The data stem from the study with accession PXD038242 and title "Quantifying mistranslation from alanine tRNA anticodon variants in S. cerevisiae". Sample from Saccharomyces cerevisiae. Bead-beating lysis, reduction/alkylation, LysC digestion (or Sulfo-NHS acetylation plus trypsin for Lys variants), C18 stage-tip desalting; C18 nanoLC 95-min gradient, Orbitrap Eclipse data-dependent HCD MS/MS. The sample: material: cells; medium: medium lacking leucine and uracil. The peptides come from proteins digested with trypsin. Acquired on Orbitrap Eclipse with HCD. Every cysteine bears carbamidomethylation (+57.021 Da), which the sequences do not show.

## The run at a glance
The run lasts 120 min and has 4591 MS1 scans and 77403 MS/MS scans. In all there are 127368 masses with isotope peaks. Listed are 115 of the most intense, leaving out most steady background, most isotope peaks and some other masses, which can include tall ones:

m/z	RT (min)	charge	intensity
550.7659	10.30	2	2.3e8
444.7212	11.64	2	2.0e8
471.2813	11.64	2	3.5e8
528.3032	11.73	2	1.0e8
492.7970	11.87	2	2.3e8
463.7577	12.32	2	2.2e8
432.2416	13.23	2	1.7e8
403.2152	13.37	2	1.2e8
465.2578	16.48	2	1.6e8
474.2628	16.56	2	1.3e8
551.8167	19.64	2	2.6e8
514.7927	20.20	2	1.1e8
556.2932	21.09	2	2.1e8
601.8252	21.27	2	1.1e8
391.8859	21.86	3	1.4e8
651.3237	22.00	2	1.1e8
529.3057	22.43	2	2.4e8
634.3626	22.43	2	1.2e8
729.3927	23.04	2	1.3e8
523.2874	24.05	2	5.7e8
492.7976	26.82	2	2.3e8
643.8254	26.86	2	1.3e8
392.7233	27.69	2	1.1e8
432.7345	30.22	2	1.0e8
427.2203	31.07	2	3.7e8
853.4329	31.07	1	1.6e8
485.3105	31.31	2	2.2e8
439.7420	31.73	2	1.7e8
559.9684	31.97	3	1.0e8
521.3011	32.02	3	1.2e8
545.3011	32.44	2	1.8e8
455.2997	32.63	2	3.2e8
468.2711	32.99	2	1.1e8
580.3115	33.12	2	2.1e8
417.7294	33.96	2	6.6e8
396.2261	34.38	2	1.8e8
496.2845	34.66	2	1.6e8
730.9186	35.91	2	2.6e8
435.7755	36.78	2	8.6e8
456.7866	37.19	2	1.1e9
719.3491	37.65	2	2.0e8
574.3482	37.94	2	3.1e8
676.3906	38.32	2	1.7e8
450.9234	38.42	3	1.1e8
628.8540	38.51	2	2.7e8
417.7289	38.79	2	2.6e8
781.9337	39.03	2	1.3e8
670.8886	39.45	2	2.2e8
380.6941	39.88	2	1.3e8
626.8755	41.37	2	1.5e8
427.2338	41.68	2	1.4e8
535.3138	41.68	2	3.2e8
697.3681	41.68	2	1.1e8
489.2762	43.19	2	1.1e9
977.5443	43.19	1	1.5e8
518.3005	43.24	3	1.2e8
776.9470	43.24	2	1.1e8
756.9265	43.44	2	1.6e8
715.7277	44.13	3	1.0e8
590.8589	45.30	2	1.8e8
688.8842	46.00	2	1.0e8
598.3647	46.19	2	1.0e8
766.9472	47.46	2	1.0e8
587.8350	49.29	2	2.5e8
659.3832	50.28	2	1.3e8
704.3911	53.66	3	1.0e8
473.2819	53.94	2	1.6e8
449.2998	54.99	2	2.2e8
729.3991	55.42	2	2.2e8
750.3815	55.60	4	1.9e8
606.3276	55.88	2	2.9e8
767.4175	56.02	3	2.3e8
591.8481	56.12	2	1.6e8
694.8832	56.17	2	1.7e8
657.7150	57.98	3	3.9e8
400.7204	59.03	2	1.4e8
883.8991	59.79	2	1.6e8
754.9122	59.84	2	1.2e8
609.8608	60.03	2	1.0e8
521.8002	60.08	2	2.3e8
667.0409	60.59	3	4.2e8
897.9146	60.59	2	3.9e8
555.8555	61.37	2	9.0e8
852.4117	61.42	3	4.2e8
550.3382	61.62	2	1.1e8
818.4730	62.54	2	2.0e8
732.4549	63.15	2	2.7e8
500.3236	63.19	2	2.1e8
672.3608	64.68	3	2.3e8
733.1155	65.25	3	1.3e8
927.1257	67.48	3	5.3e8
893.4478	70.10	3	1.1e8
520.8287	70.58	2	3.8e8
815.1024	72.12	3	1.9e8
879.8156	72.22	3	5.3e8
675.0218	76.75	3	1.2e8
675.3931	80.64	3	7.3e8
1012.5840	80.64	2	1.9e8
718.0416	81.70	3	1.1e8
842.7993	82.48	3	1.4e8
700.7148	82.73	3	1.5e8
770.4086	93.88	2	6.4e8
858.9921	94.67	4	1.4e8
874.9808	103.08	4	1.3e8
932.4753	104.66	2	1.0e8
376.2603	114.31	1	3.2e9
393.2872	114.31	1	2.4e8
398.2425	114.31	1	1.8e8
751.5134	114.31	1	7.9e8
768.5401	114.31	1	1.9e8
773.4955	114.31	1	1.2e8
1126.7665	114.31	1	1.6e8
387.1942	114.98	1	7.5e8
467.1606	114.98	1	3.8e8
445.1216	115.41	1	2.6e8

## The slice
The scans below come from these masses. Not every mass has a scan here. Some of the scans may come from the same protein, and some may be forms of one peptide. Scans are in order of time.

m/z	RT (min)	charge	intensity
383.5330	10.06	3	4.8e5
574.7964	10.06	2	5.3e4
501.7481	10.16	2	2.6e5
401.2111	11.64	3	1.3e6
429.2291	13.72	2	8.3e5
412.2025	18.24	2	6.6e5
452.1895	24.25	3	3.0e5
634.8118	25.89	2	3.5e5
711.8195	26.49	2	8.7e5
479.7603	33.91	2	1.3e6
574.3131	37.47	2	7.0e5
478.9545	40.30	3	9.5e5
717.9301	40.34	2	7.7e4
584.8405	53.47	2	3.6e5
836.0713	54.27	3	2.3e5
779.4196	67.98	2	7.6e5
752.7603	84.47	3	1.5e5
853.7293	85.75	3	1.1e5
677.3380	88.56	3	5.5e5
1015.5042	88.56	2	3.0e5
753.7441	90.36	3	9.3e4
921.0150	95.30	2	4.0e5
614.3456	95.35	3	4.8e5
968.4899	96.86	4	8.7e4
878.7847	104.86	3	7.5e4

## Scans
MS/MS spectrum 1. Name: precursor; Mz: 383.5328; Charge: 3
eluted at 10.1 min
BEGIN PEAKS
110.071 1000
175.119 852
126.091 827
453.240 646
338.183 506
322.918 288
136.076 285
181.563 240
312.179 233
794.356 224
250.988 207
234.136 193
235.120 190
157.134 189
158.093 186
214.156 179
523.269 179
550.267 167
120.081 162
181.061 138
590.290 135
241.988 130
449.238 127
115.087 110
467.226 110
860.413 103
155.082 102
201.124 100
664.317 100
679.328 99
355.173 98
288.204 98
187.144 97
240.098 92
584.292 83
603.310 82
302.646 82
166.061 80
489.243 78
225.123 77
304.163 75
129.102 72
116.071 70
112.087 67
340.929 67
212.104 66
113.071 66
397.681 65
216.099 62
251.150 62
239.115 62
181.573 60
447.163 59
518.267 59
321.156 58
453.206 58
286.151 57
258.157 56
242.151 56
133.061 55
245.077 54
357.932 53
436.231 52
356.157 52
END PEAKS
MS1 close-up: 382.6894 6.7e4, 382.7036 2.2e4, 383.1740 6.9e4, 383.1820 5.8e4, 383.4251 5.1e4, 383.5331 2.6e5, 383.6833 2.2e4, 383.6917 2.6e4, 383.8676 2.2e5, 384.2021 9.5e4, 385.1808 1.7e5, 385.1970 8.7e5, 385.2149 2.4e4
Peak assignments: 110.071 [imm H], 112.087 [imm R-NH3], 126.091 [imm K(ac)-NH3], 158.093 [y1-NH3+], 175.119 [y1+], 214.156 [a2+], 225.123 [y3++], 242.151 [b2+], 312.179 [y2+], 397.681 [y6++], 449.238 [y3+], 453.240 [b4-NH3+], 679.328 [y5+], 794.356 [y6+]
Top hit: K(+42.01)ALDETHHR
Match confidence: 98%

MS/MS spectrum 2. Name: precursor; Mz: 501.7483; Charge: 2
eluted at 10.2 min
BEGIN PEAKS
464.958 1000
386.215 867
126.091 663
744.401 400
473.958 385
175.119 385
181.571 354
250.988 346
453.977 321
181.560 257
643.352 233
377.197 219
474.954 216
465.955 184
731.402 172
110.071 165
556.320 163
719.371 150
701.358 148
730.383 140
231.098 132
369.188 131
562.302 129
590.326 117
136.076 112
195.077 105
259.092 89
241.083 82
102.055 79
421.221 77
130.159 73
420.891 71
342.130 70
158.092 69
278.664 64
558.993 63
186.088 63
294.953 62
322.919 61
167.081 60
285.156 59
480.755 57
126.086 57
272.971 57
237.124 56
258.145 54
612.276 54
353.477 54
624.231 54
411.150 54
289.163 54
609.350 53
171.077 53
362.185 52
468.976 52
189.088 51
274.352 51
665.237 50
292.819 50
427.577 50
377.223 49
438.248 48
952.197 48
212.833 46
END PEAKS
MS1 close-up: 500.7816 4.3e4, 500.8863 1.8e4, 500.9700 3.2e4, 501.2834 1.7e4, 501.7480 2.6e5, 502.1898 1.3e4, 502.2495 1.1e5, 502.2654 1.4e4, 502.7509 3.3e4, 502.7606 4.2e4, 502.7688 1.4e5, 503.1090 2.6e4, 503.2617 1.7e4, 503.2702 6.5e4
Peak assignments: 102.055 [a1+], 126.091 [imm K(ac)-NH3], 158.092 [y1-NH3+], 175.119 [y1+], 231.098 [a2+], 241.083 [b2-H2O+], 259.092 [b2+], 278.664 [y4++], 289.163 [y2+], 342.130 [b3-H2O+], 369.188 [y3-NH3+], 386.215 [y3+], 556.320 [y4+], 643.352 [y5+], 744.401 [y6+]
Top hit: EETSK(+42.01)PNR
Match confidence: 99%

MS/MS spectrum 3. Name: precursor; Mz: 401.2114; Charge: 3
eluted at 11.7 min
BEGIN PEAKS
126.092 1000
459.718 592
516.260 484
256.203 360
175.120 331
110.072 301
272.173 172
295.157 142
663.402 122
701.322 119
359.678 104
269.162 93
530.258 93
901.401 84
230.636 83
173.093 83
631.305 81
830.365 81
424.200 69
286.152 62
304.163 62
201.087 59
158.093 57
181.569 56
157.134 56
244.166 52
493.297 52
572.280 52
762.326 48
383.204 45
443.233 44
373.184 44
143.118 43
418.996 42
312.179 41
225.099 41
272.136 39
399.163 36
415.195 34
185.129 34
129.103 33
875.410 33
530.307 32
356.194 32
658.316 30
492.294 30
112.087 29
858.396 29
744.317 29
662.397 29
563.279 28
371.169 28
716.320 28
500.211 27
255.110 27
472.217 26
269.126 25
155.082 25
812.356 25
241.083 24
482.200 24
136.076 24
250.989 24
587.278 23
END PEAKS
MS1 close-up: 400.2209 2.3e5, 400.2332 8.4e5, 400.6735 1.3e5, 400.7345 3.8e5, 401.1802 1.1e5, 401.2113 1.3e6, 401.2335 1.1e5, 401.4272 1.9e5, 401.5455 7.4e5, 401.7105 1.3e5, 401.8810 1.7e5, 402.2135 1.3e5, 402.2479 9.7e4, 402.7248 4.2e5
Peak assignments: 112.087 [imm R-NH3], 126.092 [imm K(ac)-NH3], 143.118 [a1+], 157.134 [int LA-CO], 158.093 [y1-NH3+], 173.093 [int AE-CO], 175.120 [y1+], 185.129 [int LA], 201.087 [int AE], 230.636 [y3++], 256.203 [a2+], 286.152 [y2-H2O+], 295.157 [y4++], 304.163 [y2+], 359.678 [y5++], 415.195 [y6-H2O++], 424.200 [y6++], 443.233 [y3-NH3+], 459.718 [y7++], 516.260 [y8++], 572.280 [y4-NH3+], 701.322 [y5-NH3+], 830.365 [y6-NH3+], 901.401 [y7-NH3+]
Top hit: K(+42.01)LAEEERER
Match confidence: 99%

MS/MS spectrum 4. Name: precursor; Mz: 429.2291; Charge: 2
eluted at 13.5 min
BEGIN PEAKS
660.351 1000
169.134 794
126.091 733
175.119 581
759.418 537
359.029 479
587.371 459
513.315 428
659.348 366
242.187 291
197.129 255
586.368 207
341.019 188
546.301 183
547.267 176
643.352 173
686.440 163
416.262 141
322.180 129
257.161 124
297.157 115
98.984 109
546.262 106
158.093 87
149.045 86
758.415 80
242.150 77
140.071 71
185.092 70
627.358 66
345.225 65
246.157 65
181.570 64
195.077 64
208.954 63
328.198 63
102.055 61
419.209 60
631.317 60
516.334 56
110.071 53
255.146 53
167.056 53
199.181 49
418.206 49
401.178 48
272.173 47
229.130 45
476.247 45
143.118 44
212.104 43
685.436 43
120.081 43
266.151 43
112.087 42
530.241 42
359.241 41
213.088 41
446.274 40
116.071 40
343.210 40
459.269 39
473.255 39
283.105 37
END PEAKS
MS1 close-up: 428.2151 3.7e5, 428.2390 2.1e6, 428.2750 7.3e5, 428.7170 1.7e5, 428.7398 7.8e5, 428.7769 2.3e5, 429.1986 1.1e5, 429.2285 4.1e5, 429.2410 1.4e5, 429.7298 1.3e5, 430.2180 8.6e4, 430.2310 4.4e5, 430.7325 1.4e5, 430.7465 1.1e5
Peak assignments: 102.055 [a1+], 112.087 [imm R-NH3], 158.093 [y1-NH3+], 175.119 [y1+], 213.088 [b2-H2O+], 229.130 [y2-NH3+], 246.157 [y2+], 257.161 [y5++], 359.241 [y3+], 416.262 [y4+], 513.315 [y5+], 627.358 [y6+]
Top hit: ETNPGLAR
Match confidence: 99%

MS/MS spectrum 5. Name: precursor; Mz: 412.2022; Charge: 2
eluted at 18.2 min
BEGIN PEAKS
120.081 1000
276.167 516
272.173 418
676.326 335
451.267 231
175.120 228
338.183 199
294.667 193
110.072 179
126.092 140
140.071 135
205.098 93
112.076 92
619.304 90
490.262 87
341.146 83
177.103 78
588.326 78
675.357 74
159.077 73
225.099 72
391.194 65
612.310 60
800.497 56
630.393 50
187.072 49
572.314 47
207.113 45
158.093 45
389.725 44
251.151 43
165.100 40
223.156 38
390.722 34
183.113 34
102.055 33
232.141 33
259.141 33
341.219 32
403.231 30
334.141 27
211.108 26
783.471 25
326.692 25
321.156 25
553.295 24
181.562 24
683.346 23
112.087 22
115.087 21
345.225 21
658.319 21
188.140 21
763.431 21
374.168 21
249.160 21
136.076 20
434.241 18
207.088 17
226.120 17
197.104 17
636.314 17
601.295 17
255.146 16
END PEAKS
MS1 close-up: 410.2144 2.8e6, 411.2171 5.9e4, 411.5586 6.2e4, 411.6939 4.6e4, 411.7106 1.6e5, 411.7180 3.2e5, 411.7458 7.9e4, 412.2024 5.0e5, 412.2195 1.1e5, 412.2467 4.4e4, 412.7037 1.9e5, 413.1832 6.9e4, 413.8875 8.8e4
Peak assignments: 102.055 [imm E], 112.087 [imm R-NH3], 120.081 [imm F], 158.093 [y1-NH3+], 159.077 [int GE-CO], 175.120 [y1+], 177.103 [a2+], 187.072 [int GE], 205.098 [b2+], 259.141 [y2-NH3+], 276.167 [y2+], 334.141 [b3+], 374.168 [y3-NH3+], 391.194 [y3+], 490.262 [y4+], 601.295 [y5-H2O+], 619.304 [y5+], 658.319 [y6-H2O+], 676.326 [y6+]
Top hit: FGEVDTR
Match confidence: 99%

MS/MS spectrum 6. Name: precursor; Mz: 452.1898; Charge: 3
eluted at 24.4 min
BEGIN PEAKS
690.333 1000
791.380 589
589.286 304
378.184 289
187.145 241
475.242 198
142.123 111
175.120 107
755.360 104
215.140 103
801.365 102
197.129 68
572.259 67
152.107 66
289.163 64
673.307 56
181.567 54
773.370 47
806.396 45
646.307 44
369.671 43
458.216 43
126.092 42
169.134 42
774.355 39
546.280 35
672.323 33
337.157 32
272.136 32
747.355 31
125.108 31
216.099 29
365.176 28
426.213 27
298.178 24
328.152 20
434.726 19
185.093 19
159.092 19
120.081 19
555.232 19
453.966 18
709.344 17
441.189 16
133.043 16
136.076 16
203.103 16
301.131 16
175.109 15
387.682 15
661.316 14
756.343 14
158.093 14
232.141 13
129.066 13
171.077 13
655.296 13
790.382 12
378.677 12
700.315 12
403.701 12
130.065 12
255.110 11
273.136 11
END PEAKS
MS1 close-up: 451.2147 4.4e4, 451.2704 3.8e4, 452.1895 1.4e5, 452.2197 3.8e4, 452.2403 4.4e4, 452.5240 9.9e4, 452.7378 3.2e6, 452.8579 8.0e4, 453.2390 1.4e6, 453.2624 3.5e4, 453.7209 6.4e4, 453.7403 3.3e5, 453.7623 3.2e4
Peak assignments: 120.081 [imm F], 133.043 [imm C(cam)], 136.076 [imm Y], 158.093 [y1-NH3+], 175.120 [y1+], 403.701 [y6++], 546.280 [y4+], 709.344 [y5+], 806.396 [y6+]
Top hit: TDGDCPYSFHR
Match confidence: 90%

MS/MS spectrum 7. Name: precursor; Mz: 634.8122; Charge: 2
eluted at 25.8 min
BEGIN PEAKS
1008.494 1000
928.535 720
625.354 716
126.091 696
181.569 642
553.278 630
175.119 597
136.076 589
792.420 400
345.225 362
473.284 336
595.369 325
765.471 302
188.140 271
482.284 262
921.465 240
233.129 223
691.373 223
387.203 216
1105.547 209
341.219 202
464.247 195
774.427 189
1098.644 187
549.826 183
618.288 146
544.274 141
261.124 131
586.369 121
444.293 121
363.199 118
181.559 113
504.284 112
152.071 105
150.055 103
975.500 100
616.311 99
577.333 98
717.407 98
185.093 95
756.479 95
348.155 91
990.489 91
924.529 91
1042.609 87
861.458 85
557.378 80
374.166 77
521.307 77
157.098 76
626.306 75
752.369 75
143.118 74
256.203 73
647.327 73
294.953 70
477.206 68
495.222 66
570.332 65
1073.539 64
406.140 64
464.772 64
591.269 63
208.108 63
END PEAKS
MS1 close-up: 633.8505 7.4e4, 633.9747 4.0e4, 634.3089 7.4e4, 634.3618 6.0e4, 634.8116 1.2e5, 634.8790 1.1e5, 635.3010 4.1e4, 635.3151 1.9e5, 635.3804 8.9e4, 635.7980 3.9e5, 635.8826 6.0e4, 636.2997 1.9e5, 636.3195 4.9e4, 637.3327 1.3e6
Peak assignments: 136.076 [imm Y], 175.119 [y1+], 233.129 [a2+], 261.124 [b2+], 348.155 [b3+], 363.199 [y3+], 464.247 [y4+], 544.274 [y10-H2O++], 553.278 [y10++], 577.333 [y5+], 691.373 [y6+], 792.420 [y7+], 921.465 [y8+], 990.489 [y9-H2O+], 1008.494 [y9+], 1105.547 [y10+]
Top hit: YPSETNLTTSR
Match confidence: 99%

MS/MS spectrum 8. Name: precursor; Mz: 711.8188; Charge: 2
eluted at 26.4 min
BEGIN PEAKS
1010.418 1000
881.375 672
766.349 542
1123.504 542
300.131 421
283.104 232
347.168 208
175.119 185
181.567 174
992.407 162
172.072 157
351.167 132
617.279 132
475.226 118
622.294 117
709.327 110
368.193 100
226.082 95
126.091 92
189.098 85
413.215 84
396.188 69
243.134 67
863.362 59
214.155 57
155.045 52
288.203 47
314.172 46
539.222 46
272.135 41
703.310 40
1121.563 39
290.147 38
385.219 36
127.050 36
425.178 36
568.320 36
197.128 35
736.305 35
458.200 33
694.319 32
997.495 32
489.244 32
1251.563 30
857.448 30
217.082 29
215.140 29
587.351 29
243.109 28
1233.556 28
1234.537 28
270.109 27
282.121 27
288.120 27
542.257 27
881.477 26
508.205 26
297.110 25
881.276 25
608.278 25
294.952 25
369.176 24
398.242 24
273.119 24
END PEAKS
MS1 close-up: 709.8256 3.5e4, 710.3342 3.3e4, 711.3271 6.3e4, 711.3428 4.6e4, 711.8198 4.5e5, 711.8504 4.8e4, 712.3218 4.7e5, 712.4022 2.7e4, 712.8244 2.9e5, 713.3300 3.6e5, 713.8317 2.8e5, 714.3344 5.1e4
Peak assignments: 155.045 [b2-NH3+], 172.072 [b2+], 175.119 [y1+], 215.140 [int LE-CO], 243.109 [int NQ], 243.134 [int LE], 272.135 [a3+], 273.119 [y2-NH3+], 282.121 [b3-H2O+], 283.104 [b3-NH3+], 290.147 [y2+], 300.131 [b3+], 347.168 [y3+], 385.219 [a4+], 396.188 [b4-NH3+], 413.215 [b4+], 458.200 [y4-NH3+], 475.226 [y4+], 542.257 [b5+], 617.279 [y11-H2O++], 622.294 [y5+], 703.310 [parent-NH3++], 709.327 [y6+], 766.349 [y7+], 863.362 [y8-H2O+], 881.375 [y8+], 992.407 [y9-H2O+], 1010.418 [y9+], 1123.504 [y10+], 1233.556 [y11-H2O+], 1234.537 [y11-NH3+], 1251.563 [y11+]
Top hit: GNQLEDGSFQGDR
Match confidence: 99%

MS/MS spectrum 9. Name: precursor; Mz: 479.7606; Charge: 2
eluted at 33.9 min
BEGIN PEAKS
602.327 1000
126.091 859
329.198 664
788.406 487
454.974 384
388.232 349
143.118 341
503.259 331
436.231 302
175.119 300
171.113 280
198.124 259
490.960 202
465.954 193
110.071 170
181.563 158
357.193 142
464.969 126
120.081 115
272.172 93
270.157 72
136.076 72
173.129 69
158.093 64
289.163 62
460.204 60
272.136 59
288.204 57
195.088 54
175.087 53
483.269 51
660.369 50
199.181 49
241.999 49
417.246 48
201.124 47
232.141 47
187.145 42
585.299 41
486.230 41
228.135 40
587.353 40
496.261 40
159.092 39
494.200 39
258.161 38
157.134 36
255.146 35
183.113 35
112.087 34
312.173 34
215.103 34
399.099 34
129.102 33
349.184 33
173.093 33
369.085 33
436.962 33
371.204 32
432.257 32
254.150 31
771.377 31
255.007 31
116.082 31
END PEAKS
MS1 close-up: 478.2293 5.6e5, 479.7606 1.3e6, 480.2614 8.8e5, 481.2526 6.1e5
Peak assignments: 112.087 [imm R-NH3], 126.091 [imm K(ac)-NH3], 143.118 [a1+], 158.093 [y1-NH3+], 159.092 [imm W], 175.119 [y1+], 215.103 [int VD], 272.136 [y2-NH3+], 289.163 [y2+], 329.198 [a2+], 357.193 [b2+], 371.204 [y3-NH3+], 388.232 [y3+], 486.230 [y4-NH3+], 503.259 [y4+], 585.299 [y5-NH3+], 602.327 [y5+], 771.377 [y6-NH3+], 788.406 [y6+]
Top hit: K(+42.01)WVDVNR
Match confidence: 95%

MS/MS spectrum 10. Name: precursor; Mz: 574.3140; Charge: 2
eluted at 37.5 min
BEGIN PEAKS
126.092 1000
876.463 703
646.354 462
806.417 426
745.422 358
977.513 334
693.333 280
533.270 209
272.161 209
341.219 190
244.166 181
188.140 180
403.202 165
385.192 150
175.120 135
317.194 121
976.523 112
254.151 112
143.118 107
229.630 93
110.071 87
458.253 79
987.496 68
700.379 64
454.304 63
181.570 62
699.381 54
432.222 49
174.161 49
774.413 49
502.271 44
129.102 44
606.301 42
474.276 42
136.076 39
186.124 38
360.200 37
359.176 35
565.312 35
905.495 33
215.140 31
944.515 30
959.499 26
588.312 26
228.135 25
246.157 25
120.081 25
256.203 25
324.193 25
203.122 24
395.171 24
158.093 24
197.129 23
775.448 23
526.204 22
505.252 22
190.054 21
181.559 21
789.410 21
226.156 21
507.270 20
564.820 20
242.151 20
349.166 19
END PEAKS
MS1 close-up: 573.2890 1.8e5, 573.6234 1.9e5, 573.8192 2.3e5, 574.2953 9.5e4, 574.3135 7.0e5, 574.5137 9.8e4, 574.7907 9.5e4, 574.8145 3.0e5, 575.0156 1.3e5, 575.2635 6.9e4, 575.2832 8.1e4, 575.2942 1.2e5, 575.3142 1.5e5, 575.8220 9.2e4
Peak assignments: 126.092 [imm K(ac)-NH3], 143.118 [a1+], 158.093 [y1-NH3+], 175.120 [y1+], 197.129 [int LT-H2O], 215.140 [int LT], 244.166 [a2+], 246.157 [y2+], 254.151 [b2-H2O+], 272.161 [b2+], 317.194 [y3+], 385.192 [b3-H2O+], 403.202 [b3+], 432.222 [y4+], 474.276 [a4+], 502.271 [b4+], 533.270 [y5+], 565.312 [parent-H2O++], 646.354 [y6+], 699.381 [b6-NH3+], 745.422 [y7+], 876.463 [y8+], 959.499 [y9-H2O+], 977.513 [y9+]
Top hit: K(+42.01)TMVLTDAAR
Match confidence: 99%

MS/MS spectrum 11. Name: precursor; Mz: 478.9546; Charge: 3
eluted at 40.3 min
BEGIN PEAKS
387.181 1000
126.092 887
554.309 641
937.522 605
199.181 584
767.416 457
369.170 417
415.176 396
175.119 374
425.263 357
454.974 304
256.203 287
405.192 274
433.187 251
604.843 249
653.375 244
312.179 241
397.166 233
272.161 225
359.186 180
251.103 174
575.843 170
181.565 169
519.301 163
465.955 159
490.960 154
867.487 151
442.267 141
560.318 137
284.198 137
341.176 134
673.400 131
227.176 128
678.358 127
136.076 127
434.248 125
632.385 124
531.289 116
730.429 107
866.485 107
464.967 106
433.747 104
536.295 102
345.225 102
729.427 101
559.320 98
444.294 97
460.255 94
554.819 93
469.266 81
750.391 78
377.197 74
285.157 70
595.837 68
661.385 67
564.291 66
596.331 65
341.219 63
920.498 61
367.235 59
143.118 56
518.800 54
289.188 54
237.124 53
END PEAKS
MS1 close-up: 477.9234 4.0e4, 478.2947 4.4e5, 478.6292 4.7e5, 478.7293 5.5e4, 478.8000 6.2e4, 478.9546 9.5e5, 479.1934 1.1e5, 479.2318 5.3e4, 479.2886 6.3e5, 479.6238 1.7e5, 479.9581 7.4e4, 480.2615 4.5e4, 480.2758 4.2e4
Peak assignments: 126.092 [imm K(ac)-NH3], 143.118 [imm K(ac)], 175.119 [y1+], 199.181 [a2+], 227.176 [b2+], 312.179 [y2+], 425.263 [y3+], 442.267 [int TK(+42.01)K(+42.01)], 469.266 [y7++], 536.295 [y4-H2O+], 554.309 [y4+], 595.837 [y9-H2O++], 596.331 [y9-NH3++], 604.843 [y9++], 653.375 [y5+], 661.385 [y10++], 750.391 [y6-NH3+], 767.416 [y6+], 920.498 [y7-NH3+], 937.522 [y7+]
Top hit: LLTK(+42.01)K(+42.01)NVELHR
Match confidence: 90%

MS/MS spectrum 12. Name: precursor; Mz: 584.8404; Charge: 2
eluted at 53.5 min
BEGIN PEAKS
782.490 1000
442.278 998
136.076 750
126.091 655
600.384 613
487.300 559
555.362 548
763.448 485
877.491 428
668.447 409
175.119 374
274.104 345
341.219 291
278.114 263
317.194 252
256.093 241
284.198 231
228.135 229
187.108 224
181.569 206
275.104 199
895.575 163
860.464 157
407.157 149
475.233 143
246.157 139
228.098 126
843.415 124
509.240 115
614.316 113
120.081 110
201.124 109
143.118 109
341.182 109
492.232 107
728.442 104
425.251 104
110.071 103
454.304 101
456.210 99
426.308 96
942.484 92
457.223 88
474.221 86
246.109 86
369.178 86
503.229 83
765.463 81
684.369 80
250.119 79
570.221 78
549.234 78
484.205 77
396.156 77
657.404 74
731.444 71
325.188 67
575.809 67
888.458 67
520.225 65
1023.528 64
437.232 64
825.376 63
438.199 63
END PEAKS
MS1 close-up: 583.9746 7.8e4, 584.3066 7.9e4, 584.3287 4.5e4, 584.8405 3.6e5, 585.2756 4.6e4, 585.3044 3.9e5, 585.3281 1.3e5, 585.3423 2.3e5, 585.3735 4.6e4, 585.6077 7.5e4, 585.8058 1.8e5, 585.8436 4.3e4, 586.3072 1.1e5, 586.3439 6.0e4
Peak assignments: 126.091 [imm K(ac)-NH3], 143.118 [imm K(ac)], 175.119 [y1+], 246.109 [a3+], 256.093 [b3-H2O+], 274.104 [b3+], 341.219 [int INL], 369.178 [b4-H2O+], 425.251 [y3-NH3+], 442.278 [y3+], 454.304 [int INLI], 484.205 [b5-NH3+], 555.362 [y4+], 614.316 [b6+], 668.447 [y5+], 765.463 [y6-NH3+], 782.490 [y6+], 895.575 [y7+]
Top hit: DGTINLIPK(+42.01)R
Match confidence: 99%

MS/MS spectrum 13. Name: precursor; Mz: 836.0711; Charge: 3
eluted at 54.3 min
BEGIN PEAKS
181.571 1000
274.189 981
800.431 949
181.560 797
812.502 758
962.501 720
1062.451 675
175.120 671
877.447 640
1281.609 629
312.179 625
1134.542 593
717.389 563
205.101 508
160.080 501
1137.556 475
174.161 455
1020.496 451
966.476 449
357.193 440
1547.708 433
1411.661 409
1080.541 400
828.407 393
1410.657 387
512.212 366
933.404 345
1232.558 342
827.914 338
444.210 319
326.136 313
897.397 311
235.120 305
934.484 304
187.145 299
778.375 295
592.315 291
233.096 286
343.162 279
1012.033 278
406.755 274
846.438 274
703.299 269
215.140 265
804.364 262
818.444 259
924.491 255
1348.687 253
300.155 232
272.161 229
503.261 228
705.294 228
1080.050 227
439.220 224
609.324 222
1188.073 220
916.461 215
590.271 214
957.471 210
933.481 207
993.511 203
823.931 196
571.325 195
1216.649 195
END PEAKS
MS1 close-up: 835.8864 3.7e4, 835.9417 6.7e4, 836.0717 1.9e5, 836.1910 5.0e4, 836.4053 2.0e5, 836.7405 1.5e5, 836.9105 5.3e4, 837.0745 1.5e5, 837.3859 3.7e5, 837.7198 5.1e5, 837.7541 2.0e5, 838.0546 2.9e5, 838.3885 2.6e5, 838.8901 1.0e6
Peak assignments: 175.120 [y1+], 205.101 [a2+], 233.096 [b2+], 274.189 [y2+], 300.155 [y5-NH3++], 343.162 [int DGK(+42.01)], 444.210 [int TDGK(+42.01)], 503.261 [y4+], 717.389 [y6+], 778.375 [b13-H2O++], 846.438 [y7+], 933.481 [y8+], 957.471 [y16-H2O++], 966.476 [y16++], 1020.496 [y9+], 1080.050 [y18++], 1134.542 [y10+], 1137.556 [y19++], 1188.073 [y20++], 1281.609 [y11+], 1410.657 [y12+], 1411.661 [y12+ isotope], 1547.708 [y13+]
Top hit: MTDGK(+42.01)TLK(+42.01)HEFNSSETLNDVR
Match confidence: 90%

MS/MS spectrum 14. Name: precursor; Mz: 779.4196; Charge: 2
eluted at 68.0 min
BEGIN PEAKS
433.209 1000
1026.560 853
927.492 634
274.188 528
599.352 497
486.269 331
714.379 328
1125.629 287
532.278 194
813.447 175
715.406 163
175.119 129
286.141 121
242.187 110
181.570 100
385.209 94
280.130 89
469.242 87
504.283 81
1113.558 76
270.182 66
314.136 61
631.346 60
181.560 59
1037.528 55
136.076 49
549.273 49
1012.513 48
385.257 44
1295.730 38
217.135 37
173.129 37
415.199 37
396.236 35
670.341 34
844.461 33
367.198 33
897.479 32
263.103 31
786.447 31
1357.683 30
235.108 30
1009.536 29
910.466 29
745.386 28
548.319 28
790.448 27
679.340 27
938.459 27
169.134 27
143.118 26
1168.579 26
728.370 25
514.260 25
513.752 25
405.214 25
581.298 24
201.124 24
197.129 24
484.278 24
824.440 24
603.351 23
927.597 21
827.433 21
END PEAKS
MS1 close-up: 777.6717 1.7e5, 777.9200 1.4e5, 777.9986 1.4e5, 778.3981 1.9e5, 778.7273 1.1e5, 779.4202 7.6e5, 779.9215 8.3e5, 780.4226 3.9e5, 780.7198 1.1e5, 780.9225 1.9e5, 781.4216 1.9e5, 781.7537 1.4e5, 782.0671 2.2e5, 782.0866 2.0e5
Peak assignments: 143.118 [imm K(ac)], 175.119 [y1+], 235.108 [a2+], 242.187 [int K(+42.01)V-CO], 263.103 [b2+], 270.182 [int K(+42.01)V], 274.188 [y2+], 286.141 [int DK(+42.01)], 385.209 [int DK(+42.01)V], 405.214 [a3+], 415.199 [b3-H2O+], 433.209 [b3+], 469.242 [y4-NH3+], 484.278 [int DK(+42.01)VV], 486.269 [y4+], 504.283 [a4+], 532.278 [b4+], 599.352 [y5+], 603.351 [a5+], 631.346 [b5+], 714.379 [y6+], 728.370 [b6-NH3+], 745.386 [b6+], 813.447 [y7+], 827.433 [b7-NH3+], 844.461 [b7+], 910.466 [y8-NH3+], 927.492 [y8+], 1009.536 [y9-NH3+], 1026.560 [y9+], 1125.629 [y10+], 1295.730 [y11+]
Top hit: FDK(+42.01)VVNVDLPDVR
Match confidence: 99%

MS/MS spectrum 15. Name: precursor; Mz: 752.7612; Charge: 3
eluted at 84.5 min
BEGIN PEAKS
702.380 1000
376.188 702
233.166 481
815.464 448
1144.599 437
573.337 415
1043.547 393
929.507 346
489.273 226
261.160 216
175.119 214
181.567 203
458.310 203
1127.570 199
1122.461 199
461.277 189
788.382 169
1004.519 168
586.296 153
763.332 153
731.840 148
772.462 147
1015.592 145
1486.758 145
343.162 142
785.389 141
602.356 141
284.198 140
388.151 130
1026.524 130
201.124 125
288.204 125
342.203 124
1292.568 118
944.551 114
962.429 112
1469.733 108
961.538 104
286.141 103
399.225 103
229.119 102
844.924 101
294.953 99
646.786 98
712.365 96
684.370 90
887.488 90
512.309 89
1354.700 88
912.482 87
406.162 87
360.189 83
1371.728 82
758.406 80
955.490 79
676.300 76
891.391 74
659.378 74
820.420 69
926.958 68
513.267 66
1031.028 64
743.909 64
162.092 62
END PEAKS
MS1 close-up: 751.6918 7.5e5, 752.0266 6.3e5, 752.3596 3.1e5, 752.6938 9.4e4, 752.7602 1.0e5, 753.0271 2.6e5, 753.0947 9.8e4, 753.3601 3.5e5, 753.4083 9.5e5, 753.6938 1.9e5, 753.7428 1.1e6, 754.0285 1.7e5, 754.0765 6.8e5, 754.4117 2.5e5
Peak assignments: 175.119 [y1+], 288.204 [y2+], 758.406 [b7+], 944.551 [y8+], 1015.592 [y9+]
Top hit: K(+42.01)TSTGLQLEQLANTNLLTIR
Match confidence: 60%
Next best: GIDLLDKLLAYDPINRISAR (5%)

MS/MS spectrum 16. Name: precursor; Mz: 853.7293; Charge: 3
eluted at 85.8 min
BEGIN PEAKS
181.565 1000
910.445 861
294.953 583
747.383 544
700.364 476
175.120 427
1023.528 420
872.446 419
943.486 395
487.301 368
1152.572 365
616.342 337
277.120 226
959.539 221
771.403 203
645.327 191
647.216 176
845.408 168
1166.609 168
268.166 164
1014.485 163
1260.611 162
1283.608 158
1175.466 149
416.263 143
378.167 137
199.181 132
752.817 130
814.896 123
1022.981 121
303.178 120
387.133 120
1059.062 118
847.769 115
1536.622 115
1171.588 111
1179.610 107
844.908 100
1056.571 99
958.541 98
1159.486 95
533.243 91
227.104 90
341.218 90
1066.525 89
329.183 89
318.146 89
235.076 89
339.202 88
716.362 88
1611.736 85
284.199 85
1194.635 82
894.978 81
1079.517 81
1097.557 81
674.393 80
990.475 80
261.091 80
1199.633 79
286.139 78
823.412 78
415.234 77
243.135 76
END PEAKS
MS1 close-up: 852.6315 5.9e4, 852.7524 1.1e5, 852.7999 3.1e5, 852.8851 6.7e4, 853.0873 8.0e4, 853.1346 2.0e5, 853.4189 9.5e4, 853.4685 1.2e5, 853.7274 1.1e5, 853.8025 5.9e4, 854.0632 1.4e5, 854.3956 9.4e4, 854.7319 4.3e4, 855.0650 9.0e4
Peak assignments: 175.120 [y1+], 268.166 [int PGI], 277.120 [b2+], 303.178 [y2+], 329.183 [int GIAS], 339.202 [int PGIA], 378.167 [b3+], 387.133 [int PEC], 416.263 [y3+], 487.301 [y4+], 616.342 [y5+], 645.327 [b6+], 647.216 [int PECME], 716.362 [b7+], 747.383 [y6+], 910.445 [y7+], 1023.528 [y8+], 1152.572 [y9+], 1283.608 [y10+], 1536.622 [b14+]
Top hit: FETPGIASSPECMELYMEALQR
Match confidence: 99%

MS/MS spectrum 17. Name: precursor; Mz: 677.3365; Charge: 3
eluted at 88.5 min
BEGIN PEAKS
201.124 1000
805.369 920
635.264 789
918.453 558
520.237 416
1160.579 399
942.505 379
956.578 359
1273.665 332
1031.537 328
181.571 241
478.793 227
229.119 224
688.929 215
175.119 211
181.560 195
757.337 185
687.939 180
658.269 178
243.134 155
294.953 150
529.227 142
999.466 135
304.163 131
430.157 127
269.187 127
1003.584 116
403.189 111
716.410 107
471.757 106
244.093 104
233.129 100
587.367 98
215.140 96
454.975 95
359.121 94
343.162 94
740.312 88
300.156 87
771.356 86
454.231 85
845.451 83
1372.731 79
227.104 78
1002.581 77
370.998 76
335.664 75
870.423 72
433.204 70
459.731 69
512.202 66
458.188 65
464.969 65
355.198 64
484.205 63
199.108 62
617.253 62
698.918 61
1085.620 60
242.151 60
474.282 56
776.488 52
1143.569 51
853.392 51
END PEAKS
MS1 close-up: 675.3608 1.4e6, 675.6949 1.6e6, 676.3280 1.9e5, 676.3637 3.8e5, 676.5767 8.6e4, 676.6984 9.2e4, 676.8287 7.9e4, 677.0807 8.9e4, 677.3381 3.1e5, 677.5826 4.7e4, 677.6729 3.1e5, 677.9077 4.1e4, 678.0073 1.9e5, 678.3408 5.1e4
Peak assignments: 175.119 [y1+], 201.124 [a2+], 215.140 [int IE-CO], 229.119 [b2+], 243.134 [int IE], 244.093 [int NE], 300.156 [b3+], 304.163 [y2+], 343.162 [int NEV], 359.121 [int DNE], 403.189 [y6++], 430.157 [int ADNE], 433.204 [y3+], 458.188 [int DNEV], 459.731 [y7++], 512.202 [b5-NH3+], 520.237 [y4+], 529.227 [b5+], 617.253 [y5-H2O+], 635.264 [y5+], 658.269 [b6+], 740.312 [b7-NH3+], 757.337 [b7+], 805.369 [y6+], 853.392 [b8-NH3+], 870.423 [b8+], 918.453 [y7+], 999.466 [b9+], 1031.537 [y8+], 1160.579 [y9+], 1273.665 [y10+], 1372.731 [y11+]
Top hit: DIADNEVIELLK(+42.01)DSEER
Match confidence: 99%

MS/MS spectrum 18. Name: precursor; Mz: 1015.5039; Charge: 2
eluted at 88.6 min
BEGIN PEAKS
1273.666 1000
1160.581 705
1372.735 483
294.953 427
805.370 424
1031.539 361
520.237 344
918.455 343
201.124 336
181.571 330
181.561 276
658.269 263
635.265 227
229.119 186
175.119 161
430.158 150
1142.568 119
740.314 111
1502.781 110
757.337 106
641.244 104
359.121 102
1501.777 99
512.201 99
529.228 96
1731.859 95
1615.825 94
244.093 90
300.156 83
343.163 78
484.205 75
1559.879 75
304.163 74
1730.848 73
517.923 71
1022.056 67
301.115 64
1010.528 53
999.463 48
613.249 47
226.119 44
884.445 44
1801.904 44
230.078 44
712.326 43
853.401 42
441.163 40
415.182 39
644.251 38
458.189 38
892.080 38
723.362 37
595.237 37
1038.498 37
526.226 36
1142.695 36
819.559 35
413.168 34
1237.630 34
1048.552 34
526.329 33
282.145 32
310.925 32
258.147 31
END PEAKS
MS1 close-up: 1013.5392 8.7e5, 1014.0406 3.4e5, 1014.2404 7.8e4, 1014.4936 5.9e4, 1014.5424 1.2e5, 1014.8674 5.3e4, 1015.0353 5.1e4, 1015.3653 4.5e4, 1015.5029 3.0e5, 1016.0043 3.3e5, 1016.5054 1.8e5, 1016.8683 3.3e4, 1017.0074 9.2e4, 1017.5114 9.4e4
Same neutral mass as scan 17, at another charge and at about the same time. The peaks in common include that scan's y4+, y5+, y6+, y7+, y8+, y9+, y10+ and y11+.
Peak assignments: 175.119 [y1+], 201.124 [a2+], 229.119 [b2+], 230.078 [int DN], 244.093 [int NE], 282.145 [b3-H2O+], 300.156 [b3+], 301.115 [int ADN], 304.163 [y2+], 343.163 [int NEV], 359.121 [int DNE], 415.182 [b4+], 430.158 [int ADNE], 458.189 [int DNEV], 512.201 [b5-NH3+], 520.237 [y4+], 526.329 [int ELLK(+42.01)], 529.228 [b5+], 635.265 [y5+], 641.244 [b6-NH3+], 658.269 [b6+], 740.314 [b7-NH3+], 757.337 [b7+], 805.370 [y6+], 853.401 [b8-NH3+], 918.455 [y7+], 999.463 [b9+], 1031.539 [y8+], 1142.568 [y9-H2O+], 1160.581 [y9+], 1273.666 [y10+], 1372.735 [y11+], 1501.777 [y12+], 1502.781 [y12+ isotope], 1615.825 [y13+], 1730.848 [y14+], 1731.859 [y14+ isotope]
Top hit: DIADNEVIELLK(+42.01)DSEER
Match confidence: 99%

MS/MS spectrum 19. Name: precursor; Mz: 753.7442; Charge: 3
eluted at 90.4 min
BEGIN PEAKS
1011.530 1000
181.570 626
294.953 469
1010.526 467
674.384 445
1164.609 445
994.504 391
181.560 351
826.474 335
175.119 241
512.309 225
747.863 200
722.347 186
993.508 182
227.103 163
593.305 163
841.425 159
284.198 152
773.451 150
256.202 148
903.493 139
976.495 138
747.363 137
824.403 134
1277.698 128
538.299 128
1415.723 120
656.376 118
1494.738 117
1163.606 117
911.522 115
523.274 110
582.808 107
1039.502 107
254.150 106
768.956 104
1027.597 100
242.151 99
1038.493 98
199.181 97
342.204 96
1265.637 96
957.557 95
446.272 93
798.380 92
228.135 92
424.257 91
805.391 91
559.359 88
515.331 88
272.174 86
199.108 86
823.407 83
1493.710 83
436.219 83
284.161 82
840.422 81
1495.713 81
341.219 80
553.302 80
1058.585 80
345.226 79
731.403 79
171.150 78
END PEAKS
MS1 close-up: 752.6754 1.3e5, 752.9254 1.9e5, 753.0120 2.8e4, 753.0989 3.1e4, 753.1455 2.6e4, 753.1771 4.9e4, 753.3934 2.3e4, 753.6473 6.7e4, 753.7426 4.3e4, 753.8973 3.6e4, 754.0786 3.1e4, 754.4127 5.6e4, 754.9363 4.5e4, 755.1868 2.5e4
Peak assignments: 175.119 [y1+], 242.151 [b3+], 345.226 [y2+], 446.272 [y3+], 559.359 [y4+], 656.376 [y5-H2O+], 674.384 [y5+], 731.403 [b7+], 773.451 [y6+], 826.474 [b8-H2O+], 1058.585 [y8+], 1415.723 [y11+]
Top hit: ALGITFQLPEMDK(+42.01)VDITK(+42.01)R
Match confidence: 90%

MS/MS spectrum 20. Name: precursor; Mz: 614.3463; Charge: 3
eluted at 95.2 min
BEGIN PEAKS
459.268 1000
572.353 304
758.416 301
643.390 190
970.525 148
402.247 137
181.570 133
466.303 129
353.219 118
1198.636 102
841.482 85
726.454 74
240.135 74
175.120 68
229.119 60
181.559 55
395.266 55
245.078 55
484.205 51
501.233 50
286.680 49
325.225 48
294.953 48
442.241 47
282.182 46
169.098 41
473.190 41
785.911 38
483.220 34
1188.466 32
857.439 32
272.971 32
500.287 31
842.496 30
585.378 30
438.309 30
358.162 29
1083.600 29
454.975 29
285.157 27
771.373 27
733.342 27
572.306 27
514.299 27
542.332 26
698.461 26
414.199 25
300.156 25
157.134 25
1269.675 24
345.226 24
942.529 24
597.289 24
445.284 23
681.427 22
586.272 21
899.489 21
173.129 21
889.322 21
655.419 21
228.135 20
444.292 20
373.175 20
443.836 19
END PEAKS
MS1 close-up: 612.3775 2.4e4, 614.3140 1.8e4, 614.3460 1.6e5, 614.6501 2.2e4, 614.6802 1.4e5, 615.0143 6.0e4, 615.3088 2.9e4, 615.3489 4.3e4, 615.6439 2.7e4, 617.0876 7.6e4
Peak assignments: 169.098 [b2+], 175.120 [y1+], 228.135 [int GK(+42.01)], 229.119 [int ID], 240.135 [b3+], 245.078 [int DE], 282.182 [int PAI], 285.157 [int GGK(+42.01)], 286.680 [y5++], 300.156 [int LDA], 325.225 [a4+], 345.226 [y2+], 353.219 [b4+], 358.162 [int IDE], 395.266 [int PAII], 402.247 [y3+], 438.309 [a5+], 442.241 [y4-NH3+], 445.284 [int AIIF], 459.268 [y4+], 466.303 [b5+], 473.190 [int DELD], 542.332 [int PAIIF], 572.353 [y5+], 643.390 [y6+], 655.419 [int PAIIFI], 698.461 [a7+], 726.454 [b7+], 758.416 [y7+], 841.482 [b8+], 942.529 [a9+], 970.525 [b9+], 1083.600 [b10+], 1198.636 [b11+], 1269.675 [b12+]
Top hit: APAIIFIDELDAIGGK(+42.01)R
Match confidence: 99%

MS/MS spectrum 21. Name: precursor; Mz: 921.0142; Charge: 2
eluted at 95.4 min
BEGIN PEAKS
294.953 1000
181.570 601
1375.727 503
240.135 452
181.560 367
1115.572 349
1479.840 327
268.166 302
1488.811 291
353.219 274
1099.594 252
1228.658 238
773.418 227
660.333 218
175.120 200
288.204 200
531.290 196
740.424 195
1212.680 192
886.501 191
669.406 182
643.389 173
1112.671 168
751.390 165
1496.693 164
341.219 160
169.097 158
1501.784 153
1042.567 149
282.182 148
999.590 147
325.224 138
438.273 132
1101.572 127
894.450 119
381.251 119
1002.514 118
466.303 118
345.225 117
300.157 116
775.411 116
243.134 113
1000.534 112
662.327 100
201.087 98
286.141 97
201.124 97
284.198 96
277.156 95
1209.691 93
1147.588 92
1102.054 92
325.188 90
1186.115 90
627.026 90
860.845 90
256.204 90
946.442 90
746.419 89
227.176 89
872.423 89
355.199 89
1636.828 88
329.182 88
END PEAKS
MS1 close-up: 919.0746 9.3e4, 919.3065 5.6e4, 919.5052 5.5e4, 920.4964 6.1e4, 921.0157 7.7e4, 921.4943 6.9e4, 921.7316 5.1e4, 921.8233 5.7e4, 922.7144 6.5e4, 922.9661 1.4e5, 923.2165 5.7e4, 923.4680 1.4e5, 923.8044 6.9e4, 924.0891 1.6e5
The same neutral mass as scan 20, in a different charge state and at about the same time. The peaks in common include scan 20's b2+, b3+, b4+, b5+, y1+, y2+ and y6+.
Peak assignments: 169.097 [b2+], 175.120 [y1+], 240.135 [b3+], 282.182 [int PAI], 300.157 [int LDA], 325.224 [a4+], 345.225 [y2+], 353.219 [b4+], 466.303 [b5+], 643.389 [y6+], 1115.572 [y10+], 1228.658 [y11+], 1375.727 [y12+], 1488.811 [y13+]
Top hit: APAIIFIDELDAIGGK(+42.01)R
Match confidence: 99%

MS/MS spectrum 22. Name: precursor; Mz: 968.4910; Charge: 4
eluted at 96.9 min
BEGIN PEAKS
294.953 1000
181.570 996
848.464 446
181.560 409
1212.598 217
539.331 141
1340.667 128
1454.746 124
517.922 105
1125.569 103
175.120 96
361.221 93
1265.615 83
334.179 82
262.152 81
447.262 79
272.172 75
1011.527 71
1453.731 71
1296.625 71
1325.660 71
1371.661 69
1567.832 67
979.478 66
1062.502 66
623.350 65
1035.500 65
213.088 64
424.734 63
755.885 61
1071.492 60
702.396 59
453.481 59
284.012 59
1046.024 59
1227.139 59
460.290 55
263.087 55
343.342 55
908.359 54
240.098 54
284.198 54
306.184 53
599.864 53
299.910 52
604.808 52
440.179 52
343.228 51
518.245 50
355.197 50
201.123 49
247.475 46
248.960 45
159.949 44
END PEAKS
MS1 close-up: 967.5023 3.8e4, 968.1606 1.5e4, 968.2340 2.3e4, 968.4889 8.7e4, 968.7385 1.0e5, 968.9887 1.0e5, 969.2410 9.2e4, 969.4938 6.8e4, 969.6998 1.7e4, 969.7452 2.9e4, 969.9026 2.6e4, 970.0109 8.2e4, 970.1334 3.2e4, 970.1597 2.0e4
Peak assignments: 175.120 [y1+], 240.098 [b2-H2O+], 262.152 [y2+], 361.221 [y3+], 424.734 [y7++], 440.179 [b4-H2O+], 447.262 [int YK(+42.01)L], 460.290 [y4+], 623.350 [y5+], 848.464 [y7+], 1011.527 [y8+], 1071.492 [b9+], 1125.569 [y9+], 1212.598 [y10+], 1340.667 [y11+], 1453.731 [y12+], 1454.746 [y12+ isotope]
Top hit: EQEANK(+42.01)DLTSPDAQAAFYK(+42.01)LLLQSNYPQYVVSR
Match confidence: 35%

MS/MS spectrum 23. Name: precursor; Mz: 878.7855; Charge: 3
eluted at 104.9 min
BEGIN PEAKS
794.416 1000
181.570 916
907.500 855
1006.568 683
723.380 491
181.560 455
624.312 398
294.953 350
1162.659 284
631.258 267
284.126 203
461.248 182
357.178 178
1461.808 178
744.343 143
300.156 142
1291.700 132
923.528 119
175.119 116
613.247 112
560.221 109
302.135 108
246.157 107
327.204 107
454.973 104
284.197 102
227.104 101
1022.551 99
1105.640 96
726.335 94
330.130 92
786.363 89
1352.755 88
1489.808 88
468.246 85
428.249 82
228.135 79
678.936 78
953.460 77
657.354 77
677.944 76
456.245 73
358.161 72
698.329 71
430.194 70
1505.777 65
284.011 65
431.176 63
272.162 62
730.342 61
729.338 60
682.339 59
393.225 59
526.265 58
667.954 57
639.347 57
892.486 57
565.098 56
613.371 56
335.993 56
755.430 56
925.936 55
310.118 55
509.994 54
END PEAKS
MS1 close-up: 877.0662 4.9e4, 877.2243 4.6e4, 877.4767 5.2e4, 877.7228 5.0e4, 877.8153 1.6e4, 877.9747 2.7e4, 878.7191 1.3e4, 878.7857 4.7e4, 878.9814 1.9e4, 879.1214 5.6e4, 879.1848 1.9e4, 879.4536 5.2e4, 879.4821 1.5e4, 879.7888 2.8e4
Peak assignments: 175.119 [y1+], 228.135 [int IN], 246.157 [y2+], 272.162 [int K(+42.01)E-CO], 284.126 [b3-H2O+], 284.197 [int IK(+42.01)], 300.156 [int K(+42.01)E], 302.135 [b3+], 330.130 [int EEA], 357.178 [int K(+42.01)EG], 358.161 [int VEE], 430.194 [int INDS], 431.176 [b4+], 456.245 [int K(+42.01)EGV], 461.248 [y4+], 560.221 [b5+], 613.247 [b6-H2O+], 624.312 [y5+], 631.258 [b6+], 723.380 [y6+], 726.335 [b7-H2O+], 744.343 [b7+], 794.416 [y7+], 907.500 [y8+], 1006.568 [y9+], 1105.640 [y10+], 1162.659 [y11+], 1291.700 [y12+], 1461.808 [y13+]
Top hit: DSVEEAINDSIK(+42.01)EGVVLAVYNTAR
Match confidence: 99%

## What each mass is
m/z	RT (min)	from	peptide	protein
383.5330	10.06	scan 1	K(+42.01)ALDETHHR	UBX7
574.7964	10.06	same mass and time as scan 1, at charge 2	K(+42.01)ALDETHHR	UBX7
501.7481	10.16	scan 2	EETSK(+42.01)PNR	UBX7
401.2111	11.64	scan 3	K(+42.01)LAEEERER	UBX7
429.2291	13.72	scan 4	ETNPGLAR	UBX7
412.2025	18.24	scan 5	FGEVDTR	BET2
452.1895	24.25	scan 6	TDGDCPYSFHR	UBX7
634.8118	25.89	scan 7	YPSETNLTTSR	UBX7
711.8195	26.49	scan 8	GNQLEDGSFQGDR	BET2
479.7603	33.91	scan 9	K(+42.01)WVDVNR	UBX7
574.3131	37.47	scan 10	K(+42.01)TMVLTDAAR	YME1
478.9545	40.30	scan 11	LLTK(+42.01)K(+42.01)NVELHR	YME1
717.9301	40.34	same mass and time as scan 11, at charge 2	LLTK(+42.01)K(+42.01)NVELHR	YME1
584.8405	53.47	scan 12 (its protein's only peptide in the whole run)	DGTINLIPK(+42.01)R	SMP3 (rests on one peptide)
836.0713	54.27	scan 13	MTDGK(+42.01)TLK(+42.01)HEFNSSETLNDVR	UBX7
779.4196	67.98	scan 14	FDK(+42.01)VVNVDLPDVR	YME1
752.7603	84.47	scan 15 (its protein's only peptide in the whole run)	K(+42.01)TSTGLQLEQLANTNLLTIR (uncertain)	YGR250C, if the peptide is right (rests on one peptide)
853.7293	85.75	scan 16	FETPGIASSPECMELYMEALQR	YME1
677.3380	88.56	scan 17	DIADNEVIELLK(+42.01)DSEER	YME1
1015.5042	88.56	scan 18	DIADNEVIELLK(+42.01)DSEER	YME1
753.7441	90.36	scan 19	ALGITFQLPEMDK(+42.01)VDITK(+42.01)R	YME1
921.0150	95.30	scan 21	APAIIFIDELDAIGGK(+42.01)R	YME1
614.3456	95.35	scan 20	APAIIFIDELDAIGGK(+42.01)R	YME1
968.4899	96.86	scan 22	EQEANK(+42.01)DLTSPDAQAAFYK(+42.01)LLLQSNYPQYVVSR (only a guess)	YME1, if the peptide is right
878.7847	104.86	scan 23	DSVEEAINDSIK(+42.01)EGVVLAVYNTAR	UBX7

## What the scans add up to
- Scans 1, 2, 3, 4, 6, 7, 9, 13 and 23: 9 peptides of UBX domain-containing protein 7 (UBX7, P38349). These scans cover residues 8-31, 122-129, 163-171, 184-192, 223-261, 335-342 and 386-396 of its 436 residues.
- Scans 5 and 8: 2 peptides of Geranylgeranyl transferase type-2 subunit beta (BET2, P20133). These scans cover residues 118-137 of its 325 residues.
- Scans 10, 11, 14, 16, 17, 18, 19, 20 and 21: 7 peptides of Mitochondrial inner membrane i-AAA protease supercomplex subunit YME1 (YME1, P32795). These scans cover residues 141-162, 373-389, 439-451, 525-534, 568-586, 657-673 and 677-687 of its 747 residues. Scan 22 may belong here too.